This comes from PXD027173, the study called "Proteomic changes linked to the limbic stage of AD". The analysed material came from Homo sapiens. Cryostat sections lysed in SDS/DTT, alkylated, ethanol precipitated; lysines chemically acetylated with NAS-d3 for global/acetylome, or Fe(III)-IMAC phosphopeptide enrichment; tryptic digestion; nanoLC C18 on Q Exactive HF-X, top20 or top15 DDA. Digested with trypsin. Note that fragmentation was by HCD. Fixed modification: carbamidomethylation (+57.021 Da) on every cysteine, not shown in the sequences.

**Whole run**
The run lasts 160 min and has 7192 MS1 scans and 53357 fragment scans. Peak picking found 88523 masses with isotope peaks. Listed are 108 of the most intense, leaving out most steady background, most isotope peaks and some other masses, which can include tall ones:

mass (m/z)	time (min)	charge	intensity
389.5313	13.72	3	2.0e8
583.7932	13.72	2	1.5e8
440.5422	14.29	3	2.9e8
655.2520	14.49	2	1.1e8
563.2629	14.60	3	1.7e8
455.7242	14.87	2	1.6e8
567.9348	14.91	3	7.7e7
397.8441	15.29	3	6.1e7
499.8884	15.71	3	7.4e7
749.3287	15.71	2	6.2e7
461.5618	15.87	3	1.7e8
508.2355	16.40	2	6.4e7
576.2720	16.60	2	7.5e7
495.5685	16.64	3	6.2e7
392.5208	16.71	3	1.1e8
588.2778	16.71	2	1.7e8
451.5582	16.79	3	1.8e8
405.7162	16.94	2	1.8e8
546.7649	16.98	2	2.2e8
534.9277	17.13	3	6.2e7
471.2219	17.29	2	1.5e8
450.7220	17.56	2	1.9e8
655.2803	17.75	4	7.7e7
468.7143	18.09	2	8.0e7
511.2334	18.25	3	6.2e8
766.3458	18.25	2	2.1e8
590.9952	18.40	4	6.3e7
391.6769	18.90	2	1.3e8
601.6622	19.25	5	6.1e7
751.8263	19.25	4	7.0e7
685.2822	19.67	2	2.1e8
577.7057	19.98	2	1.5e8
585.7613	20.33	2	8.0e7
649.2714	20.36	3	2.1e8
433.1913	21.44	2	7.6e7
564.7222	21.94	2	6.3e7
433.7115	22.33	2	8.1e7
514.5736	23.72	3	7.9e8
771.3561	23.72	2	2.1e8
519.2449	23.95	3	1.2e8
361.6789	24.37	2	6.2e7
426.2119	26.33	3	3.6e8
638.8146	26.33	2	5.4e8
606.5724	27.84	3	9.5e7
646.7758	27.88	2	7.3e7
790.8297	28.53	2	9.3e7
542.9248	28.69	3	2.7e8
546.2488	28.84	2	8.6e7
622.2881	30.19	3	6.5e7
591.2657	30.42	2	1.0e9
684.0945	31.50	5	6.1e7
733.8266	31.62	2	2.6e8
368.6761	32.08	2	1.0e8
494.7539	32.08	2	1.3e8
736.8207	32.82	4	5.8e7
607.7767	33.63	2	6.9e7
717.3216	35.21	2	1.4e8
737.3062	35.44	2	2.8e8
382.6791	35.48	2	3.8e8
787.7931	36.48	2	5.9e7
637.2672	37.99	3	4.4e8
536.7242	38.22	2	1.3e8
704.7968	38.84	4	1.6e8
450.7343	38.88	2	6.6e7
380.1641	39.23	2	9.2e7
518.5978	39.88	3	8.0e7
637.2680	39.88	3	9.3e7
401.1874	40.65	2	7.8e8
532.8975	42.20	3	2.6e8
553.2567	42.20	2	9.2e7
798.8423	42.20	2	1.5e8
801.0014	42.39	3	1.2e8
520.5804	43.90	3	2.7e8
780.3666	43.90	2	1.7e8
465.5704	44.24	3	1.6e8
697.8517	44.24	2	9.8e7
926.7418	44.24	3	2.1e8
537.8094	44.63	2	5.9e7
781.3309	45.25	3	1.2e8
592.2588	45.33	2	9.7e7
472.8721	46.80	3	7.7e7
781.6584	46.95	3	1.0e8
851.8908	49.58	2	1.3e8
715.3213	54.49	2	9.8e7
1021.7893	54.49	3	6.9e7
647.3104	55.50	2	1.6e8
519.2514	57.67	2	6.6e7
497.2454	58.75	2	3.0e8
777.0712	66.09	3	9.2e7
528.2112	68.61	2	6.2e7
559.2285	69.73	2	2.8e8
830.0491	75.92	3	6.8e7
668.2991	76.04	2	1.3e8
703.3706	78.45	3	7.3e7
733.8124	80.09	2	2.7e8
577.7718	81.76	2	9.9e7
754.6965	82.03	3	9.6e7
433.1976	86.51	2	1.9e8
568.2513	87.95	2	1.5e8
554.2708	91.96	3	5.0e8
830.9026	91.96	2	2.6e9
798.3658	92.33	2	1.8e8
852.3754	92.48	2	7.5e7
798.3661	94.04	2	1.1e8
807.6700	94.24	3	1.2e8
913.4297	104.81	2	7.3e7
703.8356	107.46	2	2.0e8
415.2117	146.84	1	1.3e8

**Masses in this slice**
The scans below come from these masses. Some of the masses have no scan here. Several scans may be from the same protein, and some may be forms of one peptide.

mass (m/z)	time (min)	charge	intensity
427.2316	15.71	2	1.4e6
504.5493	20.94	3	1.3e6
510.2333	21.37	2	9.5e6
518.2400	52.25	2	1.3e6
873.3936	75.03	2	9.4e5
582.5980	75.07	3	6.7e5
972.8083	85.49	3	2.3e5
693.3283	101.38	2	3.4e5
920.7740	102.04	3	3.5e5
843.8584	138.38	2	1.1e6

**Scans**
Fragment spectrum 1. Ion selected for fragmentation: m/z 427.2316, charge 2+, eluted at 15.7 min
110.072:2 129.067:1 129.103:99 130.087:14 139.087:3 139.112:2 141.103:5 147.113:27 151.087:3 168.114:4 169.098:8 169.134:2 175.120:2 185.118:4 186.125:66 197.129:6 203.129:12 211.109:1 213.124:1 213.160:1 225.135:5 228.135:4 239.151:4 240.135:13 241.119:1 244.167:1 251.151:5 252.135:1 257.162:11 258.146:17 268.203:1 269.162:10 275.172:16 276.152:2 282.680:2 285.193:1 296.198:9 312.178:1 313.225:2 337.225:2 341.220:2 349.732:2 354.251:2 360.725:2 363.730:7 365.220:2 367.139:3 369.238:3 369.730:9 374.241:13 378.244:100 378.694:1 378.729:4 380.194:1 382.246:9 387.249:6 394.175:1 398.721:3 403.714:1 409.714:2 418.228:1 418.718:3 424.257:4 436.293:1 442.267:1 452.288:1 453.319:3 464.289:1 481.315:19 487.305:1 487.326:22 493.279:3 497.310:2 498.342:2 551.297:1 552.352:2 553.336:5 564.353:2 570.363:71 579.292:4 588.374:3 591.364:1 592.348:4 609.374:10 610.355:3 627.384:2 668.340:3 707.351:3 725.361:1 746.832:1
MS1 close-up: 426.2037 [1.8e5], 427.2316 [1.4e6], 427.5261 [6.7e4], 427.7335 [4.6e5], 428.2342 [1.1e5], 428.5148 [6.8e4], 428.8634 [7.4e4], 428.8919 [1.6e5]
Best hit: GKT(ph)LVQK (prob. 99%)
What each peak is: 129.103 y1-H2O+ | 130.087 y1-NH3+ | 147.113 y1+ | 168.114 b2-H2O+ | 169.098 b2-NH3+ | 186.125 b2+ | 213.160 int LV | 228.135 int VQ | 244.167 y4++ | 257.162 y2-H2O+ | 258.146 y2-NH3+ | 269.162 b3-H3PO4+ | 275.172 y2+ | 341.220 int LVQ | 349.732 y6-H3PO4++ | 367.139 b3+ | 374.241 y3+ | 378.244 parent-H3PO4++ | 382.246 b4-H3PO4+ | 394.175 int T(ph)LV | 398.721 y6++ | 418.228 parent-H2O++ | 418.718 parent-NH3++ | 481.315 b5-H3PO4+ | 487.326 y4+ | 551.297 a5+ | 570.363 y5-H3PO4+ | 579.292 b5+ | 609.374 b6-H3PO4+ | 668.340 y5+ | 707.351 b6+

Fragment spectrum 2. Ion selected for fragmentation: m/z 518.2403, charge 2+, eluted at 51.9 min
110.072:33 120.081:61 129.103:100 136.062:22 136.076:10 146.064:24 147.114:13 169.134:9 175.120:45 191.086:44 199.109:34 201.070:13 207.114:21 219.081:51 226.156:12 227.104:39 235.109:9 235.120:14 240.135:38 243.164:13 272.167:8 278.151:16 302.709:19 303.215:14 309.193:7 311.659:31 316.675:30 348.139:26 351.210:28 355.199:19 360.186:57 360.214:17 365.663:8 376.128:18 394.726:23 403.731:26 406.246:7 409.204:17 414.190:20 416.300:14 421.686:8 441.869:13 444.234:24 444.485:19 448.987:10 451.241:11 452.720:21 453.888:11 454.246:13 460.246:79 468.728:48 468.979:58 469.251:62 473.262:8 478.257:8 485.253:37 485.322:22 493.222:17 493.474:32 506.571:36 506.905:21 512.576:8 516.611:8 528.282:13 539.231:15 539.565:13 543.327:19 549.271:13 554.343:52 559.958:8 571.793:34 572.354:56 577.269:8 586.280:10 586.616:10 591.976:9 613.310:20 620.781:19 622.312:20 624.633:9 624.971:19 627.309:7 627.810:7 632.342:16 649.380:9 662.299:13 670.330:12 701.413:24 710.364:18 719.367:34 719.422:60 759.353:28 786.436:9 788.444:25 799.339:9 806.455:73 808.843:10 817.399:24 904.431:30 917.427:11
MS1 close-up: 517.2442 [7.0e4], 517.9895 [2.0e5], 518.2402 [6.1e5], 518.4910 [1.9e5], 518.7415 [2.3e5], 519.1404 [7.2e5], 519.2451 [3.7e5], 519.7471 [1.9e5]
Best hit: MSFSS(ph)LKR (prob. 98%)
What each peak is: 120.081 imm. F | 175.120 y1+ | 191.086 a2+ | 201.070 b2-H2O+ | 219.081 b2+ | 243.164 y4-H3PO4++ | 303.215 y2+ | 348.139 b3-H2O+ | 360.214 y6-H3PO4++ | 403.731 y7-H3PO4++ | 409.204 y6++ | 416.300 y3+ | 452.720 y7++ | 469.251 parent-H3PO4++ | 485.322 y4-H3PO4+ | 572.354 y5-H3PO4+ | 670.330 y5+ | 719.422 y6-H3PO4+ | 806.455 y7-H3PO4+ | 817.399 y6+ | 904.431 y7+

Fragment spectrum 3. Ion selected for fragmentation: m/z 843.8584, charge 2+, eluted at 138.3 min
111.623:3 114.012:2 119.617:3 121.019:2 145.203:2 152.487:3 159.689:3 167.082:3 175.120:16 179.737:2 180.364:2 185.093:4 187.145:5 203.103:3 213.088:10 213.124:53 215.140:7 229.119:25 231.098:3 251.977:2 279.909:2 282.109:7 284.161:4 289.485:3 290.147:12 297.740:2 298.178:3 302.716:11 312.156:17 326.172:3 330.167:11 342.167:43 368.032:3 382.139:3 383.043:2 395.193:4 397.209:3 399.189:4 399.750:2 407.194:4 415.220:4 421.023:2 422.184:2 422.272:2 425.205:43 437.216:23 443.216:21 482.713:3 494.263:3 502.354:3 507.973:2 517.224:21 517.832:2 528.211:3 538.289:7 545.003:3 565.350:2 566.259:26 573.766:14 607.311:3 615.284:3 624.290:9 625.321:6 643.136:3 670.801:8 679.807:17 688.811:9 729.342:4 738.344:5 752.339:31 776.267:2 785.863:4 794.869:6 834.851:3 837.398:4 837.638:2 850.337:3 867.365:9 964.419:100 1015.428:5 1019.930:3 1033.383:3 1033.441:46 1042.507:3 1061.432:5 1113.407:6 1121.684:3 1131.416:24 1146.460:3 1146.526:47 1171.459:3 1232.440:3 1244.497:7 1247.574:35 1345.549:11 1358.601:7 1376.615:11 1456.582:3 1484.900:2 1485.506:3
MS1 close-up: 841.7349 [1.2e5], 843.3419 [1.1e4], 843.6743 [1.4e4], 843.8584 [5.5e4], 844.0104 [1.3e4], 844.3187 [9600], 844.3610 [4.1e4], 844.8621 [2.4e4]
Best hit: (ac)-AVETLS(ph)PDWEFDR (prob. 99%)
What each peak is: 175.120 y1+ | 185.093 int PD-CO | 187.145 int TL-CO | 203.103 int ET-CO | 213.088 int PD | 213.124 b2+ | 215.140 int TL | 229.119 int VE | 231.098 int ET | 290.147 y2+ | 312.156 int VET-H2O | 330.167 int VET | 342.167 b3+ | 382.139 int TLS(ph) | 415.220 a4+ | 425.205 b4-H2O+ | 437.216 y3+ | 443.216 b4+ | 482.713 y7++ | 517.224 y8-H3PO4++ | 528.211 int PDWE | 538.289 b5-H2O+ | 566.259 y4+ | 573.766 y9-H3PO4++ | 624.290 y10-H3PO4++ | 625.321 b6-H3PO4+ | 688.811 y11-H3PO4++ | 738.344 y12-H3PO4++ | 752.339 y5+ | 794.869 parent-H3PO4++ | 834.851 parent-H2O++ | 837.398 b8-H3PO4+ | 850.337 y6-NH3+ | 867.365 y6+ | 964.419 y7+ | 1033.441 y8-H3PO4+ | 1113.407 y8-H2O+ | 1131.416 y8+ | 1146.526 y9-H3PO4+ | 1244.497 y9+ | 1247.574 y10-H3PO4+ | 1345.549 y10+ | 1376.615 y11-H3PO4+ | 1456.582 y11-H2O+

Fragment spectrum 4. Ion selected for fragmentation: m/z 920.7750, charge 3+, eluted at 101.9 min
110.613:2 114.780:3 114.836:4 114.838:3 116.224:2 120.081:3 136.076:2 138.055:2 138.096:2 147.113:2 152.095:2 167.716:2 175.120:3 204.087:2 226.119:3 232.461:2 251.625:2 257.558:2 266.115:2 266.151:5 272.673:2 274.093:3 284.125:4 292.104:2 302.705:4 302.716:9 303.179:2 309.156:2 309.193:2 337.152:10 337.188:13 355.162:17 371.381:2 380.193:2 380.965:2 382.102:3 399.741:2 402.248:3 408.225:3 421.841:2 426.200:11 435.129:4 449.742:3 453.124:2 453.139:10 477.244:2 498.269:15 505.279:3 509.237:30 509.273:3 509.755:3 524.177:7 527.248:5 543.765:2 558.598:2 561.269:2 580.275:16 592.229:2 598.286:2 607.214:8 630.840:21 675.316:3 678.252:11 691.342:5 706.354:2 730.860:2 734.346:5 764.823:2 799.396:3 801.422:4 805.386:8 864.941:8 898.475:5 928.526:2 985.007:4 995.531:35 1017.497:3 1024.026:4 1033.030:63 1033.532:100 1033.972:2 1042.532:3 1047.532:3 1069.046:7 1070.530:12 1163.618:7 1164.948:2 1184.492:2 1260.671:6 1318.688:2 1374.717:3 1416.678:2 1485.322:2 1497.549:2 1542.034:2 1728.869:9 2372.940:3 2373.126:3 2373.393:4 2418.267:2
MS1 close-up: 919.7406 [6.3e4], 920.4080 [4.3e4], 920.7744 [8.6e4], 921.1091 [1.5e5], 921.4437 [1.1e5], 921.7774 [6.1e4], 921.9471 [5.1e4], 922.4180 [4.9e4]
Best hit: (ac)-S(ph)ATAATAPPAAPAGEGGPPAPPPNLTSNR (prob. 70%); (ac)-SAT(ph)AATAPPAAPAGEGGPPAPPPNLTSNR (prob. 25%)
The site of the modification is ambiguous.
What each peak is for the leading candidate: 175.120 y1+ | 226.119 int PAG | 266.151 int APP | 284.125 b3-H3PO4+ | 309.156 int PPN | 337.188 int APPA | 355.162 b4-H3PO4+ | 382.102 b3+ | 408.225 int PAAPA | 426.200 b5-H3PO4+ | 435.129 b4-H2O+ | 449.742 y8++ | 453.139 b4+ | 477.244 y4+ | 498.269 y9++ | 505.279 int PPAAPA | 524.177 b5+ | 527.248 b6-H3PO4+ | 598.286 b7-H3PO4+ | 607.214 b6-H2O+ | 630.840 y12++ | 678.252 b7-H2O+ | 801.422 y7+ | 864.941 y18++ | 898.475 y8+ | 995.531 y9+ | 1024.026 y22-H2O++ | 1033.030 y22++ | 1033.532 y22++ isotope | 1163.618 y11+ | 1260.671 y12+ | 1374.717 y14+ | 1728.869 y18+

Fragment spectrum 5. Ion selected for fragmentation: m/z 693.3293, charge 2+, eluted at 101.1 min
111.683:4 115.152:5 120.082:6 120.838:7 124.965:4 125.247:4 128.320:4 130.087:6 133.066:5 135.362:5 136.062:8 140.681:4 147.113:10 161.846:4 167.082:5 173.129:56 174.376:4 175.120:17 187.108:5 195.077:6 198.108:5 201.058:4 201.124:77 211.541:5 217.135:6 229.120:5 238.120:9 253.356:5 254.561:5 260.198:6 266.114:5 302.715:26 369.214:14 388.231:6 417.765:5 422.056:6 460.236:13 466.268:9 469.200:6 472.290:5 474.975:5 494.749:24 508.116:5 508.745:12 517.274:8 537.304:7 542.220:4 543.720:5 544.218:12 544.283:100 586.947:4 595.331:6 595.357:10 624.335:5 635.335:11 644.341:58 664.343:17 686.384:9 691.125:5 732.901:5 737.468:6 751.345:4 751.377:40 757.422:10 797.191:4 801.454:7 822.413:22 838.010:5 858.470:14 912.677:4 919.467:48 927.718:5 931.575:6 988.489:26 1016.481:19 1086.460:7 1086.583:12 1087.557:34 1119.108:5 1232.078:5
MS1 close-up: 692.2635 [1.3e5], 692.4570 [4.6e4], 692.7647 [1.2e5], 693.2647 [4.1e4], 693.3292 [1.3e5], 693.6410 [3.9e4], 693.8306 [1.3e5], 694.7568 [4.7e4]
Best hit: SLVS(ph)PASFENVR (prob. 99%)
What each peak is: 120.082 imm. F | 173.129 a2+ | 175.120 y1+ | 201.124 b2+ | 369.214 b4-H3PO4+ | 388.231 y3+ | 460.236 y8++ | 466.268 b5-H3PO4+ | 494.749 y9-H3PO4++ | 517.274 y4+ | 537.304 b6-H3PO4+ | 544.283 y10-H3PO4++ | 624.335 b7-H3PO4+ | 644.341 parent-H3PO4++ | 664.343 y5+ | 751.377 y6+ | 822.413 y7+ | 919.467 y8+ | 988.489 y9-H3PO4+ | 1086.460 y9+ | 1087.557 y10-H3PO4+

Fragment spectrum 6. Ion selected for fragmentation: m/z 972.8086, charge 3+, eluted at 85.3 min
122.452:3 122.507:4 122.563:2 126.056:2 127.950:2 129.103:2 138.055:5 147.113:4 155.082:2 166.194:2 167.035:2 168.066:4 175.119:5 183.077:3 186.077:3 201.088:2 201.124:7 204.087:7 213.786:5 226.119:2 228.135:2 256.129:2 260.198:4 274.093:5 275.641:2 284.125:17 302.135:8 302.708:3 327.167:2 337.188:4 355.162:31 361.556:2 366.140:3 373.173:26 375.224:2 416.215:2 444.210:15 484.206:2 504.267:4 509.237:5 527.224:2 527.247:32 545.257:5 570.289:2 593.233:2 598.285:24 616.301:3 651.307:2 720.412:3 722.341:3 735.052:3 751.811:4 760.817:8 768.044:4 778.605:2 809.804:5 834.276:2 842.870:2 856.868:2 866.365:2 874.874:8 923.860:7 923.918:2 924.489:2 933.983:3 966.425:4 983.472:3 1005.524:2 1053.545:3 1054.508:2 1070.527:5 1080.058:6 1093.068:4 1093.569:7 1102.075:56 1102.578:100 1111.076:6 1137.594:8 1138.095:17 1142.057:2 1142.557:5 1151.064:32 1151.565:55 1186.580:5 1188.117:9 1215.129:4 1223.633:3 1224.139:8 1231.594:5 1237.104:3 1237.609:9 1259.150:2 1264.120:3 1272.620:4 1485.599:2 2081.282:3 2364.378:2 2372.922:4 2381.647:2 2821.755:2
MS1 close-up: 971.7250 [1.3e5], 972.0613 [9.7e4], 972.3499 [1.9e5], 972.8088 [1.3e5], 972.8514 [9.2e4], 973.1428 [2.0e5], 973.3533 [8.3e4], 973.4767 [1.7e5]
Best hit: (ac)-SATAATAPPAAPAGEGGPPAPPPNLTS(ph)NRR (prob. 60%); (ac)-SATAATAPPAAPAGEGGPPAPPPNLT(ph)SNRR (prob. 30%)
The site of the modification is ambiguous.
What each peak is for the leading candidate: 155.082 int GP | 175.119 y1+ | 183.077 b2-H2O+ | 201.088 b2+ | 226.119 int PAG | 228.135 int NL | 284.125 b3-H2O+ | 302.135 b3+ | 337.188 int APPA | 355.162 b4-H2O+ | 373.173 b4+ | 416.215 a5+ | 444.210 b5+ | 527.247 b6-H2O+ | 545.257 b6+ | 593.233 int PNLTS(ph) | 598.285 b7-H2O+ | 616.301 b7+ | 933.983 y19-H3PO4++ | 1053.545 y22-H3PO4++ | 1102.075 y23-H3PO4++ | 1102.578 y23-H3PO4++ isotope | 1137.594 y24-H3PO4++ | 1138.095 y24-H3PO4++ isotope | 1142.057 y23-H2O++ | 1142.557 y23-NH3++ | 1151.064 y23++ | 1151.565 y23++ isotope | 1186.580 y24++ | 1188.117 y25-H3PO4++ | 1223.633 y26-H3PO4++ | 1224.139 y26-H3PO4++ isotope | 1231.594 y10+ | 1237.104 y25++ | 1237.609 y25++ isotope | 1259.150 y27-H3PO4++ | 1264.120 y26-NH3++ | 1272.620 y26++

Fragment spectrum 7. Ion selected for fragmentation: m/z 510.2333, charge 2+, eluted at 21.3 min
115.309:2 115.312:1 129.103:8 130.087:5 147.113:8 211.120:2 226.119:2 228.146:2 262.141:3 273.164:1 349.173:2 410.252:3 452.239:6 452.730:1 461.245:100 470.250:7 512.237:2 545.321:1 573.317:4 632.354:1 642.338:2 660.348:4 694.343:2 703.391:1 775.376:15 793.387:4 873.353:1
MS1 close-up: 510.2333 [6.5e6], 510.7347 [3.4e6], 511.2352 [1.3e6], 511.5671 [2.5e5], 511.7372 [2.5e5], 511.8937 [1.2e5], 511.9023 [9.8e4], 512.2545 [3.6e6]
Best hit: ARLS(ph)YSDK (prob. 99%)
What each peak is: 129.103 y1-H2O+ | 130.087 y1-NH3+ | 147.113 y1+ | 211.120 b2-NH3+ | 228.146 b2+ | 262.141 y2+ | 349.173 y3+ | 410.252 b4-H3PO4+ | 461.245 parent-H3PO4++ | 512.237 y4+ | 573.317 b5-H3PO4+ | 660.348 b6-H3PO4+ | 694.343 y6-H3PO4+ | 775.376 b7-H3PO4+ | 873.353 b7+

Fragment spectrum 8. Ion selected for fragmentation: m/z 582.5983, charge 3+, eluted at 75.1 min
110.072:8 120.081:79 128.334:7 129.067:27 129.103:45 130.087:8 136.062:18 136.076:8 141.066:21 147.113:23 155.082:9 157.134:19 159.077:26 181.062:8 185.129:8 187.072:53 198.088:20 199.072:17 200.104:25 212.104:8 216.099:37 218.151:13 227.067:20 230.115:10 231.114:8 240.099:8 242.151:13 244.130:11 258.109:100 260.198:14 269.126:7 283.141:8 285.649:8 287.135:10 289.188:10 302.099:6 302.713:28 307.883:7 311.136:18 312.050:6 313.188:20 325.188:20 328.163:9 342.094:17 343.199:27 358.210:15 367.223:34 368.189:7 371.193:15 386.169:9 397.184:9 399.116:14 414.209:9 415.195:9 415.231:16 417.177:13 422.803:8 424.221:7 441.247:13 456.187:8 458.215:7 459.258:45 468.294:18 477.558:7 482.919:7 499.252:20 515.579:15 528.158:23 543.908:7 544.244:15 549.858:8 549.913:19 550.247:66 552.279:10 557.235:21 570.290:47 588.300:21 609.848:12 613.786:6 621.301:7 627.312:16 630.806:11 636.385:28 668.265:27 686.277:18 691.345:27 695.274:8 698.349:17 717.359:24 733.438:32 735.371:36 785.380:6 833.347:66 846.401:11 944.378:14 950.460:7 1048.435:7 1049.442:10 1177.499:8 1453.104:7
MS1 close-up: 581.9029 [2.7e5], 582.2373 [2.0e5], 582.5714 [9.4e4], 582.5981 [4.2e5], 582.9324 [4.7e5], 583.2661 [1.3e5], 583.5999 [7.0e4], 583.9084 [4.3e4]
Best hit: ADALQAGASQFETS(ph)AAK (prob. 99%)
What each peak is: 120.081 imm. F | 129.067 int AG | 129.103 y1-H2O+ | 130.087 y1-NH3+ | 147.113 y1+ | 157.134 int AL-CO | 159.077 a2+ | 185.129 int AL | 187.072 b2+ | 198.088 int SQ-H2O | 200.104 int QA | 216.099 int SQ | 218.151 y2+ | 230.115 a3+ | 240.099 b3-H2O+ | 242.151 int LQ | 258.109 b3+ | 269.126 int ASQ-H2O | 287.135 int ASQ | 289.188 y3+ | 313.188 int ALQ | 328.163 int QAGA | 343.199 a4+ | 358.210 y4-H3PO4+ | 368.189 y7-H3PO4++ | 371.193 b4+ | 417.177 y7++ | 456.187 y4+ | 459.258 y5-H3PO4+ | 499.252 b5+ | 552.279 b6-H2O+ | 557.235 y5+ | 570.290 b6+ | 588.300 y6-H3PO4+ | 627.312 b7+ | 668.265 y6-H2O+ | 686.277 y6+ | 698.349 b8+ | 735.371 y7-H3PO4+ | 785.380 b9+ | 833.347 y7+ | 944.378 y8-NH3+ | 950.460 y9-H3PO4+ | 1048.435 y9+

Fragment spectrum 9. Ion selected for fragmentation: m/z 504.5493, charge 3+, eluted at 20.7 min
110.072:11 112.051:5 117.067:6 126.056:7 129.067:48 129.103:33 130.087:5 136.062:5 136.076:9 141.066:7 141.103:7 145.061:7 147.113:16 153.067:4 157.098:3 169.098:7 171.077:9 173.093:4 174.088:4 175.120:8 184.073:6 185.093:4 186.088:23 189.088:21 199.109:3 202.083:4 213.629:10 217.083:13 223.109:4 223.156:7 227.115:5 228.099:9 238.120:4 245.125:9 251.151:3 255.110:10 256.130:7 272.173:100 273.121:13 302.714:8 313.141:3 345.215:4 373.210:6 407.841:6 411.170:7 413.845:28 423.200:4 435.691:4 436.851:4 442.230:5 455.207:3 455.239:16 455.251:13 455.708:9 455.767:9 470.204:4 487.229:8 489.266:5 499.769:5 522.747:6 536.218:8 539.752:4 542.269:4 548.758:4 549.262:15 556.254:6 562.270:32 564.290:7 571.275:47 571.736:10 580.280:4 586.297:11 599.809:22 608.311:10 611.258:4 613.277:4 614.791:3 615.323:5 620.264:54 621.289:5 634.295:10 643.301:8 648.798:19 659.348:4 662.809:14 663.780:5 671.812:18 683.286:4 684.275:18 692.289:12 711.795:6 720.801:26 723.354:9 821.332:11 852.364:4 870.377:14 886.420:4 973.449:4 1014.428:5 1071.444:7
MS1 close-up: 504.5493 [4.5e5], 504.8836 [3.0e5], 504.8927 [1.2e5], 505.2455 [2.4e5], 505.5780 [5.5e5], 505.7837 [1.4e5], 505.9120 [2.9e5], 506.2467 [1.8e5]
Best hit: AGGSPASYHGSTS(ph)PR (prob. 80%); AGGSPASYHGS(ph)TSPR (prob. 10%); AGGSPASYHGST(ph)SPR (prob. 5%)
The site of the modification is ambiguous.
What each peak is for the leading candidate: 110.072 imm. H | 117.067 int GS-CO | 129.067 b2+ | 136.076 imm. Y | 141.103 int PA-CO | 145.061 int GS | 157.098 int SP-CO | 169.098 int PA | 171.077 int ST-H2O | 175.120 y1+ | 184.073 int GGS-H2O | 185.093 int SP | 186.088 b3+ | 189.088 int ST | 202.083 int GGS | 238.120 int SPA-H2O | 245.125 a4+ | 255.110 b4-H2O+ | 256.130 int SPA | 272.173 y2+ | 273.121 b4+ | 411.170 y7++ | 423.200 b6-H2O+ | 487.229 y9-H3PO4++ | 522.747 y10-H3PO4++ | 536.218 y9++ | 556.254 int PASYH | 571.275 y11-H3PO4++ | 571.736 y10++ | 586.297 y6-H3PO4+ | 611.258 y11-H2O++ | 613.277 int PASYHG | 614.791 y12-H3PO4++ | 620.264 y11++ | 643.301 y13-H3PO4++ | 663.780 y12++ | 671.812 y14-H3PO4++ | 683.286 y13-H2O++ | 684.275 y6+ | 692.289 y13++ | 711.795 y14-H2O++ | 720.801 y14++ | 723.354 y7-H3PO4+ | 821.332 y7+ | 886.420 y8-H3PO4+ | 973.449 y9-H3PO4+

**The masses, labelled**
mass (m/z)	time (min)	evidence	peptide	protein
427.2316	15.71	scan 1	GKT(ph)LVQK	PRKCD
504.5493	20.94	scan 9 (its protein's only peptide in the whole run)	AGGSPASYHGSTS(ph)PR (site uncertain)	EPN2 (or a close relative) (rests on one peptide)
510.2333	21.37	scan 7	ARLS(ph)YSDK	PRKCD
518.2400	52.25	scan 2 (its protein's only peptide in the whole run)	MSFSS(ph)LKR	NF2 (rests on one peptide)
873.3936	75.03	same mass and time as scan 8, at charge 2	ADALQAGASQFETS(ph)AAK	VAMP2 (or a close relative)
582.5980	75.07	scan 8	ADALQAGASQFETS(ph)AAK	VAMP2 (or a close relative)
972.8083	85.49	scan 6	(ac)-SATAATAPPAAPAGEGGPPAPPPNLTS(ph)NRR (site uncertain)	VAMP2
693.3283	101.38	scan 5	SLVS(ph)PASFENVR	RAC1 (or a close relative)
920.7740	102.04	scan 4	(ac)-S(ph)ATAATAPPAAPAGEGGPPAPPPNLTSNR (site uncertain)	VAMP2
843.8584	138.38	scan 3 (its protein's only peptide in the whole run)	(ac)-AVETLS(ph)PDWEFDR	WASHC4 (rests on one peptide)

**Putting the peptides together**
- Scans 1 and 7: 2 peptides of Protein kinase C delta type (PRKCD, Q05655). These scans cover residues 41-47 and 642-649 of its 676 residues.
- Scans 4, 6 and 8: 3 peptides of Vesicle-associated membrane protein 2 (VAMP2, P63027). These scans cover residues 2-31 and 67-83 of its 116 residues. 1 of the peptides could also come from a close relative.